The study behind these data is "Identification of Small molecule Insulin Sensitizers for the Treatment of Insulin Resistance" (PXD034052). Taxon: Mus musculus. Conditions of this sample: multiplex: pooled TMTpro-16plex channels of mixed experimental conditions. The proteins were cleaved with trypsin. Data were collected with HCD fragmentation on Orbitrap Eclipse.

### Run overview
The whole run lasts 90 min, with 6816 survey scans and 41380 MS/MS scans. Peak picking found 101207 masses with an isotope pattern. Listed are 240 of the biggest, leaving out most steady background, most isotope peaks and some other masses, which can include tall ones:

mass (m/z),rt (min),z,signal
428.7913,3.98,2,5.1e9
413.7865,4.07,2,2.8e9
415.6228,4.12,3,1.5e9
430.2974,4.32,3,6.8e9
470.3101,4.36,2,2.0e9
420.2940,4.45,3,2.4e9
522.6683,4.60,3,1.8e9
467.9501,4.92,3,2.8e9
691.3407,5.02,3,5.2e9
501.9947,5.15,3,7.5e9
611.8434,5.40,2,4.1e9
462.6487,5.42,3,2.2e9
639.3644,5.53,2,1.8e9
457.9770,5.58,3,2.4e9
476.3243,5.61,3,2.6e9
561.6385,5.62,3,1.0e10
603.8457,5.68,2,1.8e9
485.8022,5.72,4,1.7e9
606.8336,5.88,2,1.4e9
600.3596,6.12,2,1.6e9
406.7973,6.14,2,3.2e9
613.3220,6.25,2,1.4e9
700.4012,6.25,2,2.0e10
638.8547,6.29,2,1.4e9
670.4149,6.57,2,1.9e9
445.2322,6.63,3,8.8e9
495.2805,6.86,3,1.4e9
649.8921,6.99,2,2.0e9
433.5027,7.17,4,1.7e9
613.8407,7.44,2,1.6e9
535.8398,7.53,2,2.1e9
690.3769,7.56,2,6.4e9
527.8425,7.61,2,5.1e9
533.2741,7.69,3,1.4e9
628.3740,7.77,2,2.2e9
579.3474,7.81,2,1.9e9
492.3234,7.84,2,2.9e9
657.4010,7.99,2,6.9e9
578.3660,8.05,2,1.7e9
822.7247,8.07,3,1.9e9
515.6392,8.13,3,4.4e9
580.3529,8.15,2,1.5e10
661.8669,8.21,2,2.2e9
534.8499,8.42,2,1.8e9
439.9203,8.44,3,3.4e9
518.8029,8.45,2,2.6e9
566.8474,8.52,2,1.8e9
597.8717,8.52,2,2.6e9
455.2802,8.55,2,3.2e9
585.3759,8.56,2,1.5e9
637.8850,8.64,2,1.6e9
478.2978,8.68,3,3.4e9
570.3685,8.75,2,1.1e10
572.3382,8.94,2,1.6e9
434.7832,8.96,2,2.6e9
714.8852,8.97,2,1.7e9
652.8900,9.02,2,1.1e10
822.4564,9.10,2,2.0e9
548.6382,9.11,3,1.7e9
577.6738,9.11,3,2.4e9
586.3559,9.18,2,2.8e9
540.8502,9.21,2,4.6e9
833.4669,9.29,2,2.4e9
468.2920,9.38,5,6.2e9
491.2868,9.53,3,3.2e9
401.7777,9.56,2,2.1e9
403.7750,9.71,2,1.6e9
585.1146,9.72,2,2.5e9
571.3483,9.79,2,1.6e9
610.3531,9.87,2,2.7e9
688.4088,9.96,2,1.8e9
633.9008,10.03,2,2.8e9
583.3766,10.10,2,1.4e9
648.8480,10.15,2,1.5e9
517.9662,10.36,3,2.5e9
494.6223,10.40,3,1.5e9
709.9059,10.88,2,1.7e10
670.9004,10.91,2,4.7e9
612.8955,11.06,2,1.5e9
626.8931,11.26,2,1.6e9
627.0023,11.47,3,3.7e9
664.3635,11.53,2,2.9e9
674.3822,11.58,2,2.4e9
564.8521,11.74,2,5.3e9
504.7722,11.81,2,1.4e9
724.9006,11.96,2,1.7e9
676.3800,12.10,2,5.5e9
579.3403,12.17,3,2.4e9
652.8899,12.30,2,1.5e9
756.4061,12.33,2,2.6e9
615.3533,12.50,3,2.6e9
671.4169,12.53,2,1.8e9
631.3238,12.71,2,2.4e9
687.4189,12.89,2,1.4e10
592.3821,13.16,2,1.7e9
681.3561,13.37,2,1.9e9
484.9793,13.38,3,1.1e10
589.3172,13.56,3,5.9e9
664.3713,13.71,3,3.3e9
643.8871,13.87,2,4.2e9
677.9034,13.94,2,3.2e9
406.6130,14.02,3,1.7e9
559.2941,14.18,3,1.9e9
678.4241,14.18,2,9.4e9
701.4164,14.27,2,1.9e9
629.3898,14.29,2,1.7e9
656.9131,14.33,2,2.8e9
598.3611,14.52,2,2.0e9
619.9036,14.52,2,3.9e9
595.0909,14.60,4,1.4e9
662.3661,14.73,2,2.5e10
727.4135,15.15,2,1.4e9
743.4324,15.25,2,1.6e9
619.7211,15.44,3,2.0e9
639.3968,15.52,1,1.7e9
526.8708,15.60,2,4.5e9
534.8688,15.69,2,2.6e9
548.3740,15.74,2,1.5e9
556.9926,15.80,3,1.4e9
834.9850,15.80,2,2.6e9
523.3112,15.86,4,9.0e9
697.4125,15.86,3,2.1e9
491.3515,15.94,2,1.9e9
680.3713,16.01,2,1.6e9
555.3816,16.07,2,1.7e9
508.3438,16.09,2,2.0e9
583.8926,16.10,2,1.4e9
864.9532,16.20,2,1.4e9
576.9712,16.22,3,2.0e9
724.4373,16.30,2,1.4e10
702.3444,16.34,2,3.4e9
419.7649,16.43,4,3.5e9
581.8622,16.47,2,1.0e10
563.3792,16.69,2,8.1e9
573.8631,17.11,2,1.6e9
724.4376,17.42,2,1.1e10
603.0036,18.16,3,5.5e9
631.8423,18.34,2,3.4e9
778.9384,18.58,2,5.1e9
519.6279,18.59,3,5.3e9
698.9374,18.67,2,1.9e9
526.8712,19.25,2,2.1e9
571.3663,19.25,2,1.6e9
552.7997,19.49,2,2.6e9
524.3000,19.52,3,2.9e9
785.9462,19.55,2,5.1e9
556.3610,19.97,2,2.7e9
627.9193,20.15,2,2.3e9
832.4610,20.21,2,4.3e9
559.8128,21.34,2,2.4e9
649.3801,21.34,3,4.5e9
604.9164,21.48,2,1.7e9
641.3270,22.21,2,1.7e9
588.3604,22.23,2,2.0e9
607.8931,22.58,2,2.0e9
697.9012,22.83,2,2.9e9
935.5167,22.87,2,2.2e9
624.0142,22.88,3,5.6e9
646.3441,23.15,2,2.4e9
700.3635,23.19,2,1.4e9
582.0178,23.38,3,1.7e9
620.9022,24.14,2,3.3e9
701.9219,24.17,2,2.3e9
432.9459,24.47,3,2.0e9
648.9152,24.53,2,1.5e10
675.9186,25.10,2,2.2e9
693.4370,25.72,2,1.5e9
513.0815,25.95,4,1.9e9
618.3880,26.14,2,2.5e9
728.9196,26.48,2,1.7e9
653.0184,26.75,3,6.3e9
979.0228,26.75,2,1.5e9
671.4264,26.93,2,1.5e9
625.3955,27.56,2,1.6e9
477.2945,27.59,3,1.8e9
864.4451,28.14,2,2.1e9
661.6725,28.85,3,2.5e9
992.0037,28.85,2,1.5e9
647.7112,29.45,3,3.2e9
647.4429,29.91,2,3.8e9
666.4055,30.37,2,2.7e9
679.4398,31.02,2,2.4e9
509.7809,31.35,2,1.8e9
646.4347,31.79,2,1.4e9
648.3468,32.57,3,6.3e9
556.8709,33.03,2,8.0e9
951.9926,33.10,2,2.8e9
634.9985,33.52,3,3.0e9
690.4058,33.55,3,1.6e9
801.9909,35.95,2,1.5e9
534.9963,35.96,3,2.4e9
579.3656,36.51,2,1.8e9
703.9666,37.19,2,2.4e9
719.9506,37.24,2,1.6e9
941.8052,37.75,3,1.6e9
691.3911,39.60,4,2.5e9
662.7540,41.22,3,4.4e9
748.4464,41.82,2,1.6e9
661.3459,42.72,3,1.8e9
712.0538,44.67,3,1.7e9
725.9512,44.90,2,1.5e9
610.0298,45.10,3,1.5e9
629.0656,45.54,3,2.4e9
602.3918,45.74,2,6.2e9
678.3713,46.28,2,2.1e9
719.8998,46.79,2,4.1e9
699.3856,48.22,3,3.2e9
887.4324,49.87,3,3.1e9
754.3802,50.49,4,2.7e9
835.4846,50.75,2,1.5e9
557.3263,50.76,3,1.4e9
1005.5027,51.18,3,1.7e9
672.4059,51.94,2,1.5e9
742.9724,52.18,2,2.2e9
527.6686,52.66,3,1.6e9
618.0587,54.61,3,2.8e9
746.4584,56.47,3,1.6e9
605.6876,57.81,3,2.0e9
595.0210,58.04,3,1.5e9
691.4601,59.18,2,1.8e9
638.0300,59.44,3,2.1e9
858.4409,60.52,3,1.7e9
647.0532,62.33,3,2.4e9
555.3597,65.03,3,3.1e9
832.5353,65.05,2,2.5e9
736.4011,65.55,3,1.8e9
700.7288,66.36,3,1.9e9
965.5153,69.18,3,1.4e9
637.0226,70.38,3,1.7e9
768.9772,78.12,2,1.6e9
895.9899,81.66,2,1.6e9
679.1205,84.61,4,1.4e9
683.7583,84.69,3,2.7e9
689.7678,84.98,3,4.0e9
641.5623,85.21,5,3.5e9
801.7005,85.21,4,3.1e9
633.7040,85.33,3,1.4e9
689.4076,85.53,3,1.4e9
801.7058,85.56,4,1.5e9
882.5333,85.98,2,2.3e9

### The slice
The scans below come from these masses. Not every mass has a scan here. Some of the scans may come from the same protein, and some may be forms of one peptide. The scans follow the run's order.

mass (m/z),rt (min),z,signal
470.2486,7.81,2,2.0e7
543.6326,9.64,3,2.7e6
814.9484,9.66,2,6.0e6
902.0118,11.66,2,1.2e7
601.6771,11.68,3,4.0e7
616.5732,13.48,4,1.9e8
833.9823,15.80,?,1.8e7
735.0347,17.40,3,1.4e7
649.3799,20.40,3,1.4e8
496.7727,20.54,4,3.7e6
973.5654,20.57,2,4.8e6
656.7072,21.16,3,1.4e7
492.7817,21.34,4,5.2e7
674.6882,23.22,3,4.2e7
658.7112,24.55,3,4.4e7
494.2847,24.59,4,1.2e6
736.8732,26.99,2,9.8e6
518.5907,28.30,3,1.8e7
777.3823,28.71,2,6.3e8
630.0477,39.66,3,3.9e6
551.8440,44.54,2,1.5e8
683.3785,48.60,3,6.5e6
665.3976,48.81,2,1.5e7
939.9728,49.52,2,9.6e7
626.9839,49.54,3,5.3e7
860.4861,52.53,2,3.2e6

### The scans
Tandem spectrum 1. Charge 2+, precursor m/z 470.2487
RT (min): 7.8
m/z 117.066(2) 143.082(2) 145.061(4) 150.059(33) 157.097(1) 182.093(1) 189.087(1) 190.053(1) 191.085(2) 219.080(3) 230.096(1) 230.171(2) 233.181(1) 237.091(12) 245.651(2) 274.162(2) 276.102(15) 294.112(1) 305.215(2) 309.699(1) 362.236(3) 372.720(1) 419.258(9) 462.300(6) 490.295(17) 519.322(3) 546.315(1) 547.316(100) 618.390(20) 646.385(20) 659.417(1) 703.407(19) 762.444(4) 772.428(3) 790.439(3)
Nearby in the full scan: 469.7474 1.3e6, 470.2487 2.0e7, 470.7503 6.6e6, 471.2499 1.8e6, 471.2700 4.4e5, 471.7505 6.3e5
Sequence: [+304.2071]-GGAGVGSM [confident]
From: Small ribosomal subunit protein eS19 (Rps19, Q9CZX8)
Peak identities: internal GS-CO = 117.066, internal GS = 145.061, y1 = 150.059, internal GV = 157.097, y2-H2O = 219.080, y2 = 237.091, y3-H2O = 276.102, y3 = 294.112, whole tag = 305.215, b1 = 362.236, b2 = 419.258, a3 = 462.300, b3 = 490.295, a4 = 519.322, b4 = 547.316, a5 = 618.390, b5 = 646.385, b6 = 703.407, a7 = 762.444, b7-H2O = 772.428, b7 = 790.439

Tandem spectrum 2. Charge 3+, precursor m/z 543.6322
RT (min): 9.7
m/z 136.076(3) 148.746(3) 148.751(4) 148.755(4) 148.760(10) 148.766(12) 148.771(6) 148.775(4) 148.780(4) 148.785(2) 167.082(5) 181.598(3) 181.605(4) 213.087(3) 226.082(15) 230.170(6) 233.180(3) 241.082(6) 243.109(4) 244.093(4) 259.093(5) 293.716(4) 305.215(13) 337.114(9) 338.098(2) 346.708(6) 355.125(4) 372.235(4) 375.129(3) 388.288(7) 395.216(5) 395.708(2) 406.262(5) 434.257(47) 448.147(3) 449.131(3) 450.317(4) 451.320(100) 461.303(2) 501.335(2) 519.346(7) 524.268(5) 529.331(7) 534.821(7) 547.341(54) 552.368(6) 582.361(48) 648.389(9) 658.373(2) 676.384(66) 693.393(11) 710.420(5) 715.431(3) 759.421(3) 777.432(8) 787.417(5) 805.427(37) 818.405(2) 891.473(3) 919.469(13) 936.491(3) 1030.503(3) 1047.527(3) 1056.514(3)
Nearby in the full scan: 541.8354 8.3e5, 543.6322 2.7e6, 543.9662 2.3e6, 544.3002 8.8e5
Sequence: [+304.2071]-ELEENQMK[+304.2071] [confident]
From: ATP-binding cassette sub-family F member 2 (Abcf2, Q99LE6)
Peak identities: internal EN-H2O = 226.082, internal EE-H2O = 241.082, internal NQ = 243.109, internal EN = 244.093, internal EE = 259.093, whole tag = 305.215, a1 = 406.262, b1 = 434.257, y1 = 451.320, a2 = 519.346, b2-H2O = 529.331, b2 = 547.341, y2 = 582.361, a3 = 648.389, b3-H2O = 658.373, b3 = 676.384, y3-NH3 = 693.393, y3 = 710.420, a4 = 777.432, b4-H2O = 787.417, b4 = 805.427, a5 = 891.473, b5 = 919.469, b6-NH3 = 1030.503, b6 = 1047.527

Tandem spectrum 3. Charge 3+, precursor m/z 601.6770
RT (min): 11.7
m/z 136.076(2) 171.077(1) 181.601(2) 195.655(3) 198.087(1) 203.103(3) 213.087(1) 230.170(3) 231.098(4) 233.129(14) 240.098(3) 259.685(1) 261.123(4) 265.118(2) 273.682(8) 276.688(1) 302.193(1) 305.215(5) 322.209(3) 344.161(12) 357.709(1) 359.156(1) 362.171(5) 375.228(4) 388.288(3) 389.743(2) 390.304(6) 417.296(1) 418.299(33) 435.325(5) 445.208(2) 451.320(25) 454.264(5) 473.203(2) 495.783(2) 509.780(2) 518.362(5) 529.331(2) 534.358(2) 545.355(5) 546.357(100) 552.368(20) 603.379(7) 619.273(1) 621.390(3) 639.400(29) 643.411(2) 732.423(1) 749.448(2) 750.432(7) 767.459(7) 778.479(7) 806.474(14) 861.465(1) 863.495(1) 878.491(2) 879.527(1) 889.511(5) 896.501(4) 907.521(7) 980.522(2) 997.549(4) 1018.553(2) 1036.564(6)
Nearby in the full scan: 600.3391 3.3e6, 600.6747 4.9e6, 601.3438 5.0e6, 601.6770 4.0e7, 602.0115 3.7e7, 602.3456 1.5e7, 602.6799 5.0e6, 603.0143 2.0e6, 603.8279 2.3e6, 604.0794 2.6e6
Sequence: [+304.2071]-IQPYTEQSTK[+304.2071] [confident]
From: Dyslexia-associated protein KIAA0319-like protein (Kiaa0319l, Q8K135)
Peak identities: imm Y = 136.076, internal TE-CO = 203.103, internal TE-H2O = 213.087, internal TE = 231.098, internal PY-CO = 233.129, internal PY = 261.123, internal YT = 265.118, y2^2 = 276.688, whole tag = 305.215, internal PYT-H2O = 344.161, internal TEQ = 359.156, internal PYT = 362.171, y4-H2O^2 = 375.228, a1 = 390.304, b1 = 418.299, y1 = 451.320, a2 = 518.362, b2-NH3 = 529.331, y2-H2O = 534.358, b2 = 546.357, y2 = 552.368, internal PYTEQ = 619.273, y3-H2O = 621.390, y3 = 639.400, b3 = 643.411, y4-H2O = 749.448, y4-NH3 = 750.432, y4 = 767.459, a4 = 778.479, b4 = 806.474, y5-H2O = 878.491, a5 = 879.527, b5-H2O = 889.511, y5 = 896.501, b5 = 907.521, y6-NH3 = 980.522, y6 = 997.549, b6-H2O = 1018.553, b6 = 1036.564

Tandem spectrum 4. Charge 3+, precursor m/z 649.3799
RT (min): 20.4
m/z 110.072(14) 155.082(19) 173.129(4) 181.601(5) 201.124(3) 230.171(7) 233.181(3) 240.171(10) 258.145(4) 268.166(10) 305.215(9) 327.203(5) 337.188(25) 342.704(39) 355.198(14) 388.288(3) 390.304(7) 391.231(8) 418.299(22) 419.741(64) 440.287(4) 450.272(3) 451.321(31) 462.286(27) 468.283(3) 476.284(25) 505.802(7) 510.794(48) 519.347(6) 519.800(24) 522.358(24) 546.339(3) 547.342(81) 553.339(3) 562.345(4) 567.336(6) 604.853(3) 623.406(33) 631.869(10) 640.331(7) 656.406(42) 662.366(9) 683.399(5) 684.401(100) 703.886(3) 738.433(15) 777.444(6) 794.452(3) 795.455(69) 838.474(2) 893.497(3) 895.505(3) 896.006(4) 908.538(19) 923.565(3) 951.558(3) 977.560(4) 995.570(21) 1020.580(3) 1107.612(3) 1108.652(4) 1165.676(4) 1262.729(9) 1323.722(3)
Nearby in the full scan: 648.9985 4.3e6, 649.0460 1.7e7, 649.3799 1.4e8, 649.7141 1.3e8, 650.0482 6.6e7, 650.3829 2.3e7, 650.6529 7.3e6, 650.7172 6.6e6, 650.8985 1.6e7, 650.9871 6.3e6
Sequence: [+304.2071]-IEHPGLSIGDTAK[+304.2071] [confident]
From: High mobility group protein B2 (Hmgb2, P30681)
Peak identities: imm H = 110.072, internal PG = 155.082, internal LS-CO = 173.129, internal LS = 201.124, internal GLS = 258.145, internal PGL = 268.166, whole tag = 305.215, b3^2 = 342.704, internal PGLS = 355.198, a1 = 390.304, b4^2 = 391.231, b1 = 418.299, b5^2 = 419.741, y1 = 451.321, internal PGLSI = 468.283, b6^2 = 476.284, b7-H2O^2 = 510.794, a2 = 519.347, b7^2 = 519.800, y2 = 522.358, b2 = 547.342, b8-H2O^2 = 567.336, b9^2 = 604.853, y3 = 623.406, y10^2 = 631.869, a3 = 656.406, b10^2 = 662.366, b3 = 684.401, b11-H2O^2 = 703.886, y4 = 738.433, y5-H2O = 777.444, y5 = 795.455, b5 = 838.474, y6 = 908.538, a6 = 923.565, b6 = 951.558, y7-H2O = 977.560, y7 = 995.570, b7-H2O = 1020.580, y8 = 1108.652, y9 = 1165.676, y10 = 1262.729, b10 = 1323.722

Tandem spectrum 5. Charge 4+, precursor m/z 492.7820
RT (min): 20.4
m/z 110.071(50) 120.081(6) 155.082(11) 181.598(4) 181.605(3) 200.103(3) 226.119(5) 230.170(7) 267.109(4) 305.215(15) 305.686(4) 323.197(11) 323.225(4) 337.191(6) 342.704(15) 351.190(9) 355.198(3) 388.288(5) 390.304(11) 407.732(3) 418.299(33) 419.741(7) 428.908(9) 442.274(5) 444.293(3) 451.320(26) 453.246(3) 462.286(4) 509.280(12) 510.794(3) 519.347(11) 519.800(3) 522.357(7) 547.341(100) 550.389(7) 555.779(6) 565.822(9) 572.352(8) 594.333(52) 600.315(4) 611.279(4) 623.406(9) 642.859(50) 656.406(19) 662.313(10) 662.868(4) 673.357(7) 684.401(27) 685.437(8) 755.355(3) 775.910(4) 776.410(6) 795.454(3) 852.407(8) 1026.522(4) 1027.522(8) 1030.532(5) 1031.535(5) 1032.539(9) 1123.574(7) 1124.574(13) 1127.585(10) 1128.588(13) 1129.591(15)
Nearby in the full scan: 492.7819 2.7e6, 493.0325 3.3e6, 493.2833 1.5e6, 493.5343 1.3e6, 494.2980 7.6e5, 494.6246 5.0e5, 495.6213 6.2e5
Against scan 4, the neutral mass is about 21.98 Da heavier. Shared peaks include that scan's b2, b3, b3^2, b5^2, b7^2, y1, y2 and y3. Shifted by that mass, divided by the ion's charge: scan 4's b10^2 to 673.357, y10^2 to 642.859.
Sequence: [+304.2071]-IEHPGLSIGDTAK[+304.2071] with a sodium ion in place of a proton (+21.982 Da); the site is not settled [probable]
From: High mobility group protein B2 (Hmgb2, P30681)
Peak identities: imm H = 110.071, internal PG = 155.082, internal EH = 267.109, whole tag = 305.215, b3^2 = 342.704, internal PGLS = 355.198, a1 = 390.304, b1 = 418.299, b5^2 = 419.741, y1 = 451.320, y7^2 = 509.280, b7-H2O^2 = 510.794, a2 = 519.347, b7^2 = 519.800, y2 = 522.357, b2 = 547.341, y8^2 = 565.822, y9^2 = 594.333, y3 = 623.406, y10^2 = 642.859, a3 = 656.406, b10^2 = 673.357, b3 = 684.401, y12^2 = 775.910, y12^2 M+1 = 776.410

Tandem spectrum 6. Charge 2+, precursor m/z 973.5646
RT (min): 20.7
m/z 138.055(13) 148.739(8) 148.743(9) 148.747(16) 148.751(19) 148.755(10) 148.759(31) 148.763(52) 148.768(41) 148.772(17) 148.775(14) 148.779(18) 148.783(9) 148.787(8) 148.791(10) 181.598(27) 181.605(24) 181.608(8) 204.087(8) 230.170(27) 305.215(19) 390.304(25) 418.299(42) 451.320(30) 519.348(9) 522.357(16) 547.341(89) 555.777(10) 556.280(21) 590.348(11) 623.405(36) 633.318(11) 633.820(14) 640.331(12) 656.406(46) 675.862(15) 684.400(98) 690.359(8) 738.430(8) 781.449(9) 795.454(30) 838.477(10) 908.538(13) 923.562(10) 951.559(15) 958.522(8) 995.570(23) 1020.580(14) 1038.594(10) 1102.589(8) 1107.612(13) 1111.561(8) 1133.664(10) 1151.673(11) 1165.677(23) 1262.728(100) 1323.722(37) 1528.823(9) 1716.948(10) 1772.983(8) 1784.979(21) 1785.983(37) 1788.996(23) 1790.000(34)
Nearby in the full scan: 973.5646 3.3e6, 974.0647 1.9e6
The same neutral mass as scan 4, in a different charge state and at about the same time. Recurring here: that scan's y2, y3, y4, y5, y6, y7, y9 and y10.
Sequence: [+304.2071]-IEHPGLSIGDTAK[+304.2071] [confident]
From: High mobility group protein B2 (Hmgb2, P30681)
Peak identities: whole tag = 305.215, a1 = 390.304, b1 = 418.299, y1 = 451.320, a2 = 519.348, y2 = 522.357, b2 = 547.341, y3 = 623.405, a3 = 656.406, b3 = 684.400, y4 = 738.430, b4 = 781.449, y5 = 795.454, b5 = 838.477, y6 = 908.538, a6 = 923.562, b6 = 951.559, y7 = 995.570, b7-H2O = 1020.580, b7 = 1038.594, b8-H2O = 1133.664, b8 = 1151.673, y9 = 1165.677, y10 = 1262.728, b10 = 1323.722, y12 = 1528.823

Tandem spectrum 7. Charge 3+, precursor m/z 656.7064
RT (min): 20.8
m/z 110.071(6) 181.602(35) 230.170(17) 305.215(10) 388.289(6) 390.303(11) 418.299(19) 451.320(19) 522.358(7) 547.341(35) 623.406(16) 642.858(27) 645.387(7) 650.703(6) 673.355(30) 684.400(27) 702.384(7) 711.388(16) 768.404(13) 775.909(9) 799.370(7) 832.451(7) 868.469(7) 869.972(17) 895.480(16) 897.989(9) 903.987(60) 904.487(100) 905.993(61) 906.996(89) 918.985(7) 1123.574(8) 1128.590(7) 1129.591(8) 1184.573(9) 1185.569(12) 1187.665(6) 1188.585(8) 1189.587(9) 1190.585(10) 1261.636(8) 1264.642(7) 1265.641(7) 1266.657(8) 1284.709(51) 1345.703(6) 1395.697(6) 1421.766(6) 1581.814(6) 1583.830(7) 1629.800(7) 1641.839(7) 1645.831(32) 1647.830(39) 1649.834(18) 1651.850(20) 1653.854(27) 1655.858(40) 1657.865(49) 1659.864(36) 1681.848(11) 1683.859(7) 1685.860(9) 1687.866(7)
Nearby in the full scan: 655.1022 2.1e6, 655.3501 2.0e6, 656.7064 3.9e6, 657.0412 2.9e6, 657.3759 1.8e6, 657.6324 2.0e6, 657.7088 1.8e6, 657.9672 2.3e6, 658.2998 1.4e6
The same neutral mass as scan 5, at another charge and at about the same time. The peaks in common include scan 5's b2, b3, b10^2, y1, y2, y3, y10^2 and y12^2.
Sequence: [+304.2071]-IEHPGLSIGDTAK[+304.2071] plus a sodium ion in place of a proton (+21.982 Da), site not determined [probable]
From: High mobility group protein B2 (Hmgb2, P30681)
Peak identities: imm H = 110.071, whole tag = 305.215, a1 = 390.303, b1 = 418.299, y1 = 451.320, y2 = 522.358, b2 = 547.341, y3 = 623.406, y10^2 = 642.858, prec-H2O^3 = 650.703, b10^2 = 673.355, b3 = 684.400, y11-H2O^2 = 702.384, y11^2 = 711.388, y12^2 = 775.909, y9 = 1187.665, y10 = 1284.709, b10 = 1345.703, y11 = 1421.766

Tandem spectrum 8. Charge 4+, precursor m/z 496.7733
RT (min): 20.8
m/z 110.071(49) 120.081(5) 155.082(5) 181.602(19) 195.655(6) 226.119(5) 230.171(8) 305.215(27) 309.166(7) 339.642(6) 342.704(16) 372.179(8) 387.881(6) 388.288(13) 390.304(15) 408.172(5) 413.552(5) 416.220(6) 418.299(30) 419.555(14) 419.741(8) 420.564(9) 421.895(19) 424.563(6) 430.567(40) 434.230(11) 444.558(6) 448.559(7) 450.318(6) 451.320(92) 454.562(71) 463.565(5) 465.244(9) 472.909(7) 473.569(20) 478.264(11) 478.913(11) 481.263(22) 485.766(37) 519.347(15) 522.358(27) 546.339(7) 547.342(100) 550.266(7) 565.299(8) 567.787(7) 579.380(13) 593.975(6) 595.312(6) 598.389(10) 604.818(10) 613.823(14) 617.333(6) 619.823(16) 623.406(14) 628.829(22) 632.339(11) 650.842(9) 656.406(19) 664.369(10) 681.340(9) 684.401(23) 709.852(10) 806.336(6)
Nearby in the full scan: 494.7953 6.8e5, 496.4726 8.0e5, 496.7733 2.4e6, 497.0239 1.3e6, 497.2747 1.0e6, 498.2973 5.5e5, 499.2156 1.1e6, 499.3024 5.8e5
Against scan 4, this peptide measures about 37.95 Da heavier. Shared peaks include scan 4's b1, b2, b3, b3^2, b5^2, y1, y2 and y3. Shifted by that mass, divided by the ion's charge: scan 4's b10^2 to 681.340, y10^2 to 650.842.
Sequence: [+304.2071]-IEHPGLSIGDTAK[+304.2071] with a calcium ion in place of two protons (+37.947 Da) (unlocalised) [probable]
From: High mobility group protein B2 (Hmgb2, P30681)
Peak identities: imm H = 110.071, internal PG = 155.082, whole tag = 305.215, b3^2 = 342.704, a1 = 390.304, b1 = 418.299, b5^2 = 419.741, y1 = 451.320, a2 = 519.347, y2 = 522.358, b2 = 547.342, y3 = 623.406, y10^2 = 650.842, a3 = 656.406, b10^2 = 681.340, b3 = 684.401

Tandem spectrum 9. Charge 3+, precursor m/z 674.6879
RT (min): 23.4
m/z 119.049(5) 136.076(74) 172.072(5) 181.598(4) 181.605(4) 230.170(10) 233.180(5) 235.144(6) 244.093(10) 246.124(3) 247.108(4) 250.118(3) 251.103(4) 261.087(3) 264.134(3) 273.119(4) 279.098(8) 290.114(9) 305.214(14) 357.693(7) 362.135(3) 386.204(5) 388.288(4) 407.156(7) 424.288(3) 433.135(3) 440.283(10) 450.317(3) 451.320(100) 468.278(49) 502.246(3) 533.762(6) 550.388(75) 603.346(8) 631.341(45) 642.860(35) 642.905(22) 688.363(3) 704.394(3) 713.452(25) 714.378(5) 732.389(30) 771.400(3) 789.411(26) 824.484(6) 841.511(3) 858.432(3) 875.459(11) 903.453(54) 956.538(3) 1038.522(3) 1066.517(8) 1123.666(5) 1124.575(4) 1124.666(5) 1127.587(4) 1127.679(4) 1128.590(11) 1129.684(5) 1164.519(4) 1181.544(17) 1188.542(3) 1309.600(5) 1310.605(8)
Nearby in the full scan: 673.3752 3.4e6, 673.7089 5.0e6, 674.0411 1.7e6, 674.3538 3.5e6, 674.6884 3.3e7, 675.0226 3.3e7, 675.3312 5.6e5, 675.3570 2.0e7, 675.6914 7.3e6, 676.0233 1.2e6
Sequence: [+304.2071]-YYTGNYDQYVK[+304.2071] [confident]
From: ATP-binding cassette sub-family F member 2 (Abcf2, Q99LE6)
Peak identities: imm Y = 136.076, internal GN = 172.072, internal DQ = 244.093, internal YD-CO = 251.103, internal TGN = 273.119, internal YD = 279.098, whole tag = 305.214, internal YDQ = 407.156, a1 = 440.283, y1 = 451.320, b1 = 468.278, y2 = 550.388, a2 = 603.346, b2 = 631.341, a3 = 704.394, y3 = 713.452, b3-H2O = 714.378, b3 = 732.389, b4-H2O = 771.400, b4 = 789.411, y4-NH3 = 824.484, y4 = 841.511, a5 = 875.459, b5 = 903.453, y5 = 956.538, a6 = 1038.522, b6 = 1066.517, b7-NH3 = 1164.519, b7 = 1181.544, b8 = 1309.600

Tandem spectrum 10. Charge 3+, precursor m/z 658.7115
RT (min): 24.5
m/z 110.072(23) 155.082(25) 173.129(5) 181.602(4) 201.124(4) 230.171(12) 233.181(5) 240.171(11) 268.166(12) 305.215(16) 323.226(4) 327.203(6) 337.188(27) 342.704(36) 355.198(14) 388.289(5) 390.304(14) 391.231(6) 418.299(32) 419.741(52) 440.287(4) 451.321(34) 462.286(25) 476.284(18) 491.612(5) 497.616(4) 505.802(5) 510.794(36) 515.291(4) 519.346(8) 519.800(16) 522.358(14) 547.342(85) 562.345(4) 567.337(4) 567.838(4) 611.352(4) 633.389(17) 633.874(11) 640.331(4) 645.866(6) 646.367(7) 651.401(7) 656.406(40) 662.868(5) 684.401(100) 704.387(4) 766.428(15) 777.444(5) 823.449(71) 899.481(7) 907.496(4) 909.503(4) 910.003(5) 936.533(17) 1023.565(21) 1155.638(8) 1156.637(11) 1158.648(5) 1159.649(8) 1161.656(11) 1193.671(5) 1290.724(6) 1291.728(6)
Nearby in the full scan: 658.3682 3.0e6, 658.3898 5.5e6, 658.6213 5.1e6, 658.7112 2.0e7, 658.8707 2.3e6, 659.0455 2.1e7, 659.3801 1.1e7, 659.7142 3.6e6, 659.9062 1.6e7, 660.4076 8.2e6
Relative to scan 4, this peptide measures about 27.99 Da heavier. Recurring here: that scan's b3, b3^2, b4^2, b5^2, b6^2, b7^2, y1 and y2. Moved by the same mass: that scan's y3 to 651.401, y4 to 766.428, y5 to 823.449, y6 to 936.533, y7 to 1023.565.
Sequence: [+304.2071]-IEHPGLSIGDT[+27.9949]AK[+304.2071] [probable]
From: High mobility group protein B2 (Hmgb2, P30681)
Peak identities: imm H = 110.072, internal PG = 155.082, internal LS-CO = 173.129, internal LS = 201.124, internal PGL = 268.166, whole tag = 305.215, b3^2 = 342.704, internal PGLS = 355.198, a1 = 390.304, b4^2 = 391.231, b1 = 418.299, b5^2 = 419.741, y1 = 451.321, b6^2 = 476.284, b7-H2O^2 = 510.794, a2 = 519.346, b7^2 = 519.800, y2 = 522.358, b2 = 547.342, b8-H2O^2 = 567.337, b8-H2O^2 M+1 = 567.838, y3-H2O = 633.389, y10^2 = 645.866, y10^2 M+1 = 646.367, y3 = 651.401, a3 = 656.406, b3 = 684.401, y4 = 766.428, y5 = 823.449, y6 = 936.533, y7 = 1023.565, y9 = 1193.671, y10 = 1290.724, y10 M+1 = 1291.728

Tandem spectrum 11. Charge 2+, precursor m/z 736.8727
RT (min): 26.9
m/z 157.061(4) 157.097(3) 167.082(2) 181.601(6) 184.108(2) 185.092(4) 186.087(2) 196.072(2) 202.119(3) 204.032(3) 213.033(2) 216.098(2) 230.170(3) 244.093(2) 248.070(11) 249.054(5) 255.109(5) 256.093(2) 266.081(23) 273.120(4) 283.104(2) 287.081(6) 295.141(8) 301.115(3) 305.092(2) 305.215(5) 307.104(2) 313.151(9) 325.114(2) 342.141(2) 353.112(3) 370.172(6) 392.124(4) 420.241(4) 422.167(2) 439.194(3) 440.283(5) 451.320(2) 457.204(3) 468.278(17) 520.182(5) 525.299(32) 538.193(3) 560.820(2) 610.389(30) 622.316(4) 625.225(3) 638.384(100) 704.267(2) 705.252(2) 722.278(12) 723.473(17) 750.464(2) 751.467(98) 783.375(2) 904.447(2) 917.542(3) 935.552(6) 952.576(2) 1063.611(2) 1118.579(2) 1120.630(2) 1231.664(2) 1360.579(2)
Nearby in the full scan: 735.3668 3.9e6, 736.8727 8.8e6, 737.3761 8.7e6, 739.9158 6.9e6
Sequence: [+304.2071]-YGLLPSQGSC[+57.0215]S [confident]
From: Threonylcarbamoyl-AMP synthase (Yrdc, Q3U5F4)
Peak identities: internal PS-CO = 157.097, internal PS-H2O = 167.082, internal PS = 185.092, internal QG = 186.087, internal SQ = 216.098, y2-H2O = 248.070, internal SQG-H2O = 255.109, y2 = 266.081, internal SQG = 273.120, internal GSC[+57.0215]-H2O = 287.081, internal PSQ-H2O = 295.141, internal GSC[+57.0215] = 305.092, whole tag = 305.215, internal PSQ = 313.151, y3 = 353.112, internal PSQG = 370.172, y4-H2O = 392.124, a1 = 440.283, internal PSQGS = 457.204, b1 = 468.278, y5-H2O = 520.182, b2 = 525.299, y5 = 538.193, a3 = 610.389, y6 = 625.225, b3 = 638.384, y7-H2O = 704.267, y7-NH3 = 705.252, y7 = 722.278, a4 = 723.473, b4 = 751.467, b6-H2O = 917.542, b6 = 935.552, b7 = 1063.611, b8 = 1120.630

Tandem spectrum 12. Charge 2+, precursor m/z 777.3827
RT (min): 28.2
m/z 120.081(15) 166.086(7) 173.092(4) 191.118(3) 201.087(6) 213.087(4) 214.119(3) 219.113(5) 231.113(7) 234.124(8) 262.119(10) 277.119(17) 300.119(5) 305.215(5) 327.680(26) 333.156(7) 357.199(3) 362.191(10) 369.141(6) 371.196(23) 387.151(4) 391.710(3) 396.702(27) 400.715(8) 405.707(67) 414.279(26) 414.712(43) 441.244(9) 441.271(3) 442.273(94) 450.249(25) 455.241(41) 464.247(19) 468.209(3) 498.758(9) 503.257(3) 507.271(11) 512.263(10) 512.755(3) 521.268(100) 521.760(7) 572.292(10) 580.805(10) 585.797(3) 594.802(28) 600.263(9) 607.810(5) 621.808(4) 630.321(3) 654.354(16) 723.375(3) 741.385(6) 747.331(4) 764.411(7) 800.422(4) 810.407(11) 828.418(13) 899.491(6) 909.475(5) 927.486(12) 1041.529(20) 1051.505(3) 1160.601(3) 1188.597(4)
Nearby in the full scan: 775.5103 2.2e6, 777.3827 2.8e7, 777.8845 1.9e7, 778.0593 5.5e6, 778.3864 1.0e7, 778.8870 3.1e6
Sequence: [+304.2071]-HPDSSVNFAEF [confident]
From: High mobility group protein B2 (Hmgb2, P30681)
Peak identities: imm F = 120.081, y1 = 166.086, internal AE-CO = 173.092, internal FA-CO = 191.118, internal AE = 201.087, internal PD = 213.087, internal VN = 214.119, internal FA = 219.113, internal NF-CO = 234.124, internal NF = 262.119, y2-H2O = 277.119, internal PDS = 300.119, whole tag = 305.215, internal NFA = 333.156, internal PDSS = 387.151, b5-H2O^2 = 405.707, a1 = 414.279, b5^2 = 414.712, b1 = 442.273, b6-H2O^2 = 455.241, b6^2 = 464.247, b7-H2O^2 = 512.263, b7-NH3^2 = 512.755, b7^2 = 521.268, b8-H2O^2 = 585.797, b8^2 = 594.802, internal PDSSVN = 600.263, b9-NH3^2 = 621.808, b9^2 = 630.321, b3 = 654.354, b4-H2O = 723.375, b4 = 741.385, a5 = 800.422, b5-H2O = 810.407, b5 = 828.418, a6 = 899.491, b6-H2O = 909.475, b6 = 927.486, b7 = 1041.529, a8 = 1160.601, b8 = 1188.597

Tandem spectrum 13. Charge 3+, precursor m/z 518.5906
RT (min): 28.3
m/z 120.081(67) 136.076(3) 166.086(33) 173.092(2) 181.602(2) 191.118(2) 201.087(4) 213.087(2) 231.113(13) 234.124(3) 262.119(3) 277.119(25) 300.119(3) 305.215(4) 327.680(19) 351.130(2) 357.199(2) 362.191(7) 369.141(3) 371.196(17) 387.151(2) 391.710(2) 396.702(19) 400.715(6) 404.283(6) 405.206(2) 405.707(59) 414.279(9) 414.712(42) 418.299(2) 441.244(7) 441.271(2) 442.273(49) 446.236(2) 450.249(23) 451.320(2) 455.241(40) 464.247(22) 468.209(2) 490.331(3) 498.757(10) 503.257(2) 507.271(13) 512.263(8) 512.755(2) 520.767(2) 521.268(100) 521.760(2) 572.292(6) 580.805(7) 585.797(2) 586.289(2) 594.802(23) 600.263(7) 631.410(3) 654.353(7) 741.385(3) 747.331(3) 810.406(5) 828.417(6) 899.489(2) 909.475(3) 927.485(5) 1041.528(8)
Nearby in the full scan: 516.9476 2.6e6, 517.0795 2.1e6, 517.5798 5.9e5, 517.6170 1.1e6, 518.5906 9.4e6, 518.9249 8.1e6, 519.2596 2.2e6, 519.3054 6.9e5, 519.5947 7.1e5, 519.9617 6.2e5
The same neutral mass as scan 12, at another charge and at about the same time. Shared peaks include that scan's b5, b5^2, b6, b6^2, b7, b7^2, b8^2 and y1.
Sequence: [+304.2071]-HPDSSVNFAEF [confident]
From: High mobility group protein B2 (Hmgb2, P30681)
Peak identities: imm F = 120.081, y1 = 166.086, internal AE-CO = 173.092, internal AE = 201.087, internal PD = 213.087, internal NF-CO = 234.124, internal NF = 262.119, y2-H2O = 277.119, internal PDS = 300.119, whole tag = 305.215, b3^2 = 327.680, b4-H2O^2 = 362.191, b4^2 = 371.196, internal PDSS = 387.151, b5-H2O^2 = 405.707, a1 = 414.279, b5^2 = 414.712, b1 = 442.273, b6-H2O^2 = 455.241, b6^2 = 464.247, b7-H2O^2 = 512.263, b7-NH3^2 = 512.755, b7^2 = 521.268, b8-H2O^2 = 585.797, b8-NH3^2 = 586.289, b8^2 = 594.802, internal PDSSVN = 600.263, b3 = 654.353, b4 = 741.385, b5-H2O = 810.406, b5 = 828.417, a6 = 899.489, b6-H2O = 909.475, b6 = 927.485, b7 = 1041.528

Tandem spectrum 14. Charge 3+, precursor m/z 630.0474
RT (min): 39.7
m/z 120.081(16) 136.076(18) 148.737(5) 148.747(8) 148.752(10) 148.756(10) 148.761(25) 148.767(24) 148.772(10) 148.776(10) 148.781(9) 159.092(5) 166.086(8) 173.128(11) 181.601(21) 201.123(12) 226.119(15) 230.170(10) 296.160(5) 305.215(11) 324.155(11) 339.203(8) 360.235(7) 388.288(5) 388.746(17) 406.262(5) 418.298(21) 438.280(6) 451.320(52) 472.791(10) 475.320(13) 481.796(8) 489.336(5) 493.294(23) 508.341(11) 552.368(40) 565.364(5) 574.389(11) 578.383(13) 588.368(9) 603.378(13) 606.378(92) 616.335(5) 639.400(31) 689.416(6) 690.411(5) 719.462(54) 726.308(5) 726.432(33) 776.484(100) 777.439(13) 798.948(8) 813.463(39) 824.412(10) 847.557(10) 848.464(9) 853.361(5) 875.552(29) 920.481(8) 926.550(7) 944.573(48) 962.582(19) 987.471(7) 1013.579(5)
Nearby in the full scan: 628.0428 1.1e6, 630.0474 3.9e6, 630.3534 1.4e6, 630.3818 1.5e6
Sequence: [+304.2071]-TSIIGVSLSSSTK[+304.2071] [confident]
From: Quinone oxidoreductase (Cryz, P47199)
Peak identities: internal SI-CO = 173.128, internal SI = 201.123, whole tag = 305.215, b1 = 406.262, y1 = 451.320, b2 = 493.294, y2 = 552.368, a3 = 578.383, b3-H2O = 588.368, b3 = 606.378, y3 = 639.400, y11-H2O^2 = 689.416, b4 = 719.462, y4 = 726.432, b5 = 776.484, y5 = 813.463, a6 = 847.557, b6 = 875.552, y6 = 926.550, b7-H2O = 944.573, b7 = 962.582, y7 = 1013.579

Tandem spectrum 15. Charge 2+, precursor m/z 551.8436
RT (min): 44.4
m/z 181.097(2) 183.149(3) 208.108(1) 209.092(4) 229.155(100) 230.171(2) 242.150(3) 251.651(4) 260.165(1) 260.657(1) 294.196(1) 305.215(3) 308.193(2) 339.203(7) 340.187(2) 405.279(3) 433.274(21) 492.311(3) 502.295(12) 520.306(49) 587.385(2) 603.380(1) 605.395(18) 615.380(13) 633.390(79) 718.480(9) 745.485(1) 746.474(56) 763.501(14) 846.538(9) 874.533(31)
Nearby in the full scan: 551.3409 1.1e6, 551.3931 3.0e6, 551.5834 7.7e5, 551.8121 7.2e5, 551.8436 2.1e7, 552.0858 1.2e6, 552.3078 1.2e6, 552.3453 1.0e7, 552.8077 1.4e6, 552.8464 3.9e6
Sequence: [+304.2071]-QSLLGAPL [confident]
From: Dyslexia-associated protein KIAA0319-like protein (Kiaa0319l, Q8K135)
Peak identities: y2 = 229.155, internal LGA = 242.150, whole tag = 305.215, y4-H2O = 339.203, a1 = 405.279, b1 = 433.274, a2 = 492.311, b2-H2O = 502.295, b2 = 520.306, a3 = 605.395, b3-H2O = 615.380, b3 = 633.390, a4 = 718.480, b4 = 746.474, a6 = 846.538, b6 = 874.533

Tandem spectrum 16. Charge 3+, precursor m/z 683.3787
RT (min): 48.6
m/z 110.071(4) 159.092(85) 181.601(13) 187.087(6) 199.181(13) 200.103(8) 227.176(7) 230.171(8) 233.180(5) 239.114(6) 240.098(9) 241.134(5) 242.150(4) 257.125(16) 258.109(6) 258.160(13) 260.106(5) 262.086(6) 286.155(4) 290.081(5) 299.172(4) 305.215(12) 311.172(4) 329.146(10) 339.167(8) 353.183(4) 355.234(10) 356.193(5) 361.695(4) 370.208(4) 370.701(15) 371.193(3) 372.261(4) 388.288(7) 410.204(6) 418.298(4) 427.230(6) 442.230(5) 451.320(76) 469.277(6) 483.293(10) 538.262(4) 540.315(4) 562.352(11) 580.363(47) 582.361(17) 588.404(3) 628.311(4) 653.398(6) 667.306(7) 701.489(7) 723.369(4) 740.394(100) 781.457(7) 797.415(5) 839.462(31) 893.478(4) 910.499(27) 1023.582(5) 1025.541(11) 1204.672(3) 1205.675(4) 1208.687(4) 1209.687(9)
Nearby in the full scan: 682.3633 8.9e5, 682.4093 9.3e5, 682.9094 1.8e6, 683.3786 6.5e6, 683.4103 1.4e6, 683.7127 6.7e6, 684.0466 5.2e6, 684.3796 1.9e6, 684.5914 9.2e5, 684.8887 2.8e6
Sequence: LIQQVAQEIWVC[+57.0215]EK[+304.2071] [confident]
From: ATP-binding cassette sub-family F member 2 (Abcf2, Q99LE6)
Peak identities: imm W = 159.092, a2 = 199.181, internal AQ = 200.103, b2 = 227.176, internal QE-H2O = 240.098, internal IQ = 242.150, internal QQ = 257.125, internal QE = 258.109, internal WV-CO = 258.160, internal VC[+57.0215] = 260.106, internal C[+57.0215]E-CO = 262.086, internal WV = 286.155, internal C[+57.0215]E = 290.081, internal QVA = 299.172, whole tag = 305.215, internal AQE = 329.146, internal QEI-H2O = 353.183, b3 = 355.234, internal QQV = 356.193, y3-H2O^2 = 361.695, internal IQQ = 370.208, y3^2 = 370.701, internal QEI = 371.193, internal QQVA = 427.230, internal AQEI = 442.230, y1 = 451.320, internal IQQV = 469.277, b4 = 483.293, y2-H2O = 562.352, y2 = 580.363, b5 = 582.361, b6 = 653.398, y3-NH3 = 723.369, y3 = 740.394, b7 = 781.457, y4 = 839.462, b8-NH3 = 893.478, b8 = 910.499, b9 = 1023.582, y5 = 1025.541

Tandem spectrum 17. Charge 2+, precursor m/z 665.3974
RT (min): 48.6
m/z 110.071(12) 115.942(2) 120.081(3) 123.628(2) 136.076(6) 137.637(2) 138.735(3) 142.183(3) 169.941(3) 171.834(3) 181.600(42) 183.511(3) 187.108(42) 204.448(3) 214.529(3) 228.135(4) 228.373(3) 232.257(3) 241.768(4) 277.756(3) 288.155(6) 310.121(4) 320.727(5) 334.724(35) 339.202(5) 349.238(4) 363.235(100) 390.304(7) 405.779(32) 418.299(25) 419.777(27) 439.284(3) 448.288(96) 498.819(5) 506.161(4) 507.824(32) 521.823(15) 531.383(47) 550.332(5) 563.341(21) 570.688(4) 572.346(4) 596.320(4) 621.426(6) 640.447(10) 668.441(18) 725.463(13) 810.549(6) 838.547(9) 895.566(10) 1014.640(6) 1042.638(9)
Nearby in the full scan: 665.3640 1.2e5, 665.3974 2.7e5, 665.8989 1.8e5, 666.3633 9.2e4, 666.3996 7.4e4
Sequence: [+304.2071]-ILHGLGFTPA [confident]
From: ATP-binding cassette sub-family F member 2 (Abcf2, Q99LE6)
Peak identities: imm H = 110.071, imm F = 120.081, y2 = 187.108, internal GLG = 228.135, y3 = 288.155, a1 = 390.304, b1 = 418.299, b5^2 = 419.777, b6-H2O^2 = 439.284, b6^2 = 448.288, b7^2 = 521.823, b2 = 531.383, b8-H2O^2 = 563.341, b8^2 = 572.346, a3 = 640.447, b3 = 668.441, b4 = 725.463, a5 = 810.549, b5 = 838.547, b6 = 895.566, a7 = 1014.640, b7 = 1042.638

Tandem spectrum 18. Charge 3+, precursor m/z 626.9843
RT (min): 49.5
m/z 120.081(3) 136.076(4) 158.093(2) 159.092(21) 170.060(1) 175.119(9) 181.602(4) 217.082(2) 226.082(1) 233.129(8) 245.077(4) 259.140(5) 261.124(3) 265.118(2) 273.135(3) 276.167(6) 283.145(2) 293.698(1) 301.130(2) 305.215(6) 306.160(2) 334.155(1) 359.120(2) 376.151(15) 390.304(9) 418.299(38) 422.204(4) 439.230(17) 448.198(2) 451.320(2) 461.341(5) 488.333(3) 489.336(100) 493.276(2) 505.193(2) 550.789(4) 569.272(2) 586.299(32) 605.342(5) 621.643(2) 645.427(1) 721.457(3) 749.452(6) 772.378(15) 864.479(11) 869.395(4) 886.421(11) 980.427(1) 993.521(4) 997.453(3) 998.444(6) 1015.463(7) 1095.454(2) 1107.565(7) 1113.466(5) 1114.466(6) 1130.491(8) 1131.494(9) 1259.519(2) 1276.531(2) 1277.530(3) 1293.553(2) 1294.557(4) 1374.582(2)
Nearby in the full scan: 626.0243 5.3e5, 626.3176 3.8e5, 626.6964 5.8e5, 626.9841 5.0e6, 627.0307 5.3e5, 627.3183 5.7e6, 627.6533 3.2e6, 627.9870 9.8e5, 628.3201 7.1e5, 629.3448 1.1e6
Sequence: [+304.2071]-LAPYDENWFYTR [confident]
From: Small ribosomal subunit protein eS19 (Rps19, Q9CZX8)
Peak identities: imm F = 120.081, imm Y = 136.076, y1-NH3 = 158.093, imm W = 159.092, y1 = 175.119, internal DE-CO = 217.082, internal PY-CO = 233.129, internal DE = 245.077, y2-NH3 = 259.140, internal PY = 261.124, internal YT = 265.118, internal NW-CO = 273.135, y2 = 276.167, internal NW = 301.130, whole tag = 305.215, internal WF-CO = 306.160, internal WF = 334.155, internal DEN = 359.120, internal PYD = 376.151, a1 = 390.304, b1 = 418.299, y3-NH3 = 422.204, y3 = 439.230, internal NWF = 448.198, a2 = 461.341, b2 = 489.336, internal PYDE = 505.193, y4-NH3 = 569.272, y4 = 586.299, a4 = 721.457, b4 = 749.452, y5 = 772.378, b5 = 864.479, y6-NH3 = 869.395, y6 = 886.421, b6 = 993.521, y7-H2O = 997.453, y7-NH3 = 998.444, y7 = 1015.463, b7 = 1107.565, y8-NH3 = 1113.466, y8-NH3 M+1 = 1114.466, y8 = 1130.491, y8 M+1 = 1131.494, y9-NH3 = 1276.531, y9-NH3 M+1 = 1277.530, y9 = 1293.553

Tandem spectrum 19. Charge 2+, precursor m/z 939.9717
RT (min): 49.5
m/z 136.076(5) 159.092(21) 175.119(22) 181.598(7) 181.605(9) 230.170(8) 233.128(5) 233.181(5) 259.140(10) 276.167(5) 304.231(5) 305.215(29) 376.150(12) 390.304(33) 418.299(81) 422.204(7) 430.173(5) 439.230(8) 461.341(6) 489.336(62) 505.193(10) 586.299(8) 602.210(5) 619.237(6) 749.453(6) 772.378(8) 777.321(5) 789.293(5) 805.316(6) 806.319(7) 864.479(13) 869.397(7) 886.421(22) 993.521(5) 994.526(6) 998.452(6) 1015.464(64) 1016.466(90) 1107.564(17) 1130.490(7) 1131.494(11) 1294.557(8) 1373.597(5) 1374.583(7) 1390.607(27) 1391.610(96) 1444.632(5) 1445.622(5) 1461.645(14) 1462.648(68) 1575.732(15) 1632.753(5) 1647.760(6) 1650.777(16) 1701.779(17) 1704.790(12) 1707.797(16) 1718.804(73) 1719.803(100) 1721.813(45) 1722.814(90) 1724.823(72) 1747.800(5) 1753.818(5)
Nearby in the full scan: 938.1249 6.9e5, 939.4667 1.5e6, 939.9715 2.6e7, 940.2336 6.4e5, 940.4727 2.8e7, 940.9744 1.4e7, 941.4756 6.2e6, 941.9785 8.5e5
The same neutral mass as scan 18, at another charge and at about the same time. The peaks in common include scan 18's y1, y2, y3, y4, y5, y6, y7 and y8.
Sequence: [+304.2071]-LAPYDENWFYTR [confident]
From: Small ribosomal subunit protein eS19 (Rps19, Q9CZX8)
Peak identities: imm Y = 136.076, imm W = 159.092, y1 = 175.119, y2-NH3 = 259.140, y2 = 276.167, whole tag = 305.215, internal PYD = 376.150, a1 = 390.304, b1 = 418.299, y3-NH3 = 422.204, internal ENW = 430.173, y3 = 439.230, a2 = 461.341, b2 = 489.336, internal PYDE = 505.193, y4 = 586.299, internal PYDEN = 619.237, b4 = 749.453, y5 = 772.378, internal PYDENW = 805.316, b5 = 864.479, y6-NH3 = 869.397, y6 = 886.421, b6 = 993.521, b6 M+1 = 994.526, y7 = 1015.464, b7 = 1107.564, y8 = 1130.490, y10 = 1390.607, y11 = 1461.645

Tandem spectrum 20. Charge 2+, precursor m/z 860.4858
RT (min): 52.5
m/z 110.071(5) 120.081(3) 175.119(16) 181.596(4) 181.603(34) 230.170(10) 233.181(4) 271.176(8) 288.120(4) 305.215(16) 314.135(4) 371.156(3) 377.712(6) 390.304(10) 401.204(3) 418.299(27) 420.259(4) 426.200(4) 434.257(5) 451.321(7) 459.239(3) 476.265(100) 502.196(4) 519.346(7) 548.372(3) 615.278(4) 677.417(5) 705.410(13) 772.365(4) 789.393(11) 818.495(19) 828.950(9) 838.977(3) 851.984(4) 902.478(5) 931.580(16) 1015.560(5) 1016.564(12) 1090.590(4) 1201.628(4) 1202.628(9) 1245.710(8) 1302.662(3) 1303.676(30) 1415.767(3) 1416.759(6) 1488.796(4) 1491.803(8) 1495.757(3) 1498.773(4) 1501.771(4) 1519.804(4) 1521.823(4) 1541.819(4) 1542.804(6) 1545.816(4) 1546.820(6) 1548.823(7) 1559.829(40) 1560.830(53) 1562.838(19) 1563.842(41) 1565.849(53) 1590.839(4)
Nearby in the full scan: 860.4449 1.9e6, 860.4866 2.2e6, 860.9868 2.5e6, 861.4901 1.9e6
Sequence: [+304.2071]-LTGELLPTDGMIR [confident]
From: ATP-binding cassette sub-family F member 2 (Abcf2, Q99LE6)
Peak identities: y1 = 175.119, y2-NH3 = 271.176, internal TGE = 288.120, whole tag = 305.215, internal PTD = 314.135, internal PTDG = 371.156, a1 = 390.304, internal TGEL = 401.204, b1 = 418.299, y4-NH3 = 459.239, y4 = 476.265, internal PTDGM = 502.196, b2 = 519.346, a3 = 548.372, internal PTDGMI = 615.278, a4 = 677.417, b4 = 705.410, y7-NH3 = 772.365, y7 = 789.393, b5 = 818.495, y8 = 902.478, b6 = 931.580, y9 = 1015.560, y11 = 1201.628, y12 = 1302.662

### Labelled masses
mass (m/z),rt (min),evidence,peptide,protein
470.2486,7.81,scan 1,[+304.2071]-GGAGVGSM,Rps19
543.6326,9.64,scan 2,[+304.2071]-ELEENQMK[+304.2071],Abcf2
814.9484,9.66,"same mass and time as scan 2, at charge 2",[+304.2071]-ELEENQMK[+304.2071],Abcf2
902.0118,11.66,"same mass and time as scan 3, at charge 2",[+304.2071]-IQPYTEQSTK[+304.2071],Kiaa0319l
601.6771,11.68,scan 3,[+304.2071]-IQPYTEQSTK[+304.2071],Kiaa0319l
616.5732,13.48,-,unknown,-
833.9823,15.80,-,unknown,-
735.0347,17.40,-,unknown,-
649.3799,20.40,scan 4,[+304.2071]-IEHPGLSIGDTAK[+304.2071],Hmgb2
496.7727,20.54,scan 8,"[+304.2071]-IEHPGLSIGDTAK[+304.2071] and a calcium ion in place of two protons (+37.947 Da), position not fixed by the fragments",Hmgb2
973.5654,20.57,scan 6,[+304.2071]-IEHPGLSIGDTAK[+304.2071],Hmgb2
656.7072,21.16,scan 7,"[+304.2071]-IEHPGLSIGDTAK[+304.2071] and a sodium ion in place of a proton (+21.982 Da), position not fixed by the fragments",Hmgb2
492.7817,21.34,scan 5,[+304.2071]-IEHPGLSIGDTAK[+304.2071] + a sodium ion in place of a proton (+21.982 Da) (site open),Hmgb2
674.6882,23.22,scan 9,[+304.2071]-YYTGNYDQYVK[+304.2071],Abcf2
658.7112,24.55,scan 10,[+304.2071]-IEHPGLSIGDT[+27.9949]AK[+304.2071],Hmgb2
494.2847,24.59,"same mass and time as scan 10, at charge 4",[+304.2071]-IEHPGLSIGDT[+27.9949]AK[+304.2071],Hmgb2
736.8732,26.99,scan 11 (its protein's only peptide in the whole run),[+304.2071]-YGLLPSQGSC[+57.0215]S,Yrdc (rests on one peptide)
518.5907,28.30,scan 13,[+304.2071]-HPDSSVNFAEF,Hmgb2
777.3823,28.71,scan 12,[+304.2071]-HPDSSVNFAEF,Hmgb2
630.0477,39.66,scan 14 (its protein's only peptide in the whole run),[+304.2071]-TSIIGVSLSSSTK[+304.2071],Cryz (rests on one peptide)
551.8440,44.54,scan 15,[+304.2071]-QSLLGAPL,Kiaa0319l
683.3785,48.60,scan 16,LIQQVAQEIWVC[+57.0215]EK[+304.2071],Abcf2
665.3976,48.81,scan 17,[+304.2071]-ILHGLGFTPA,Abcf2
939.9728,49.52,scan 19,[+304.2071]-LAPYDENWFYTR,Rps19
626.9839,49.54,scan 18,[+304.2071]-LAPYDENWFYTR,Rps19
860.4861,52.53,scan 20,[+304.2071]-LTGELLPTDGMIR,Abcf2

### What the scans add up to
- Scans 1, 18 and 19: 2 peptides of Small ribosomal subunit protein eS19 (Rps19, Q9CZX8). These scans cover residues 45-56 and 68-75 of its 145 residues.
- Scans 2, 9, 16, 17 and 20: 5 peptides of ATP-binding cassette sub-family F member 2 (Abcf2, Q99LE6). These scans cover residues 216-225, 310-320, 324-331, 448-460 and 580-593 of its 628 residues.
- Scans 3 and 15: 2 peptides of Dyslexia-associated protein KIAA0319-like protein (Kiaa0319l, Q8K135). These scans cover residues 164-171 and 830-839 of its 1048 residues.
- Scans 4, 5, 6, 7, 8, 10, 12 and 13: 2 peptides of High mobility group protein B2 (Hmgb2, P30681). These scans cover residues 31-41 and 115-127 of its 210 residues.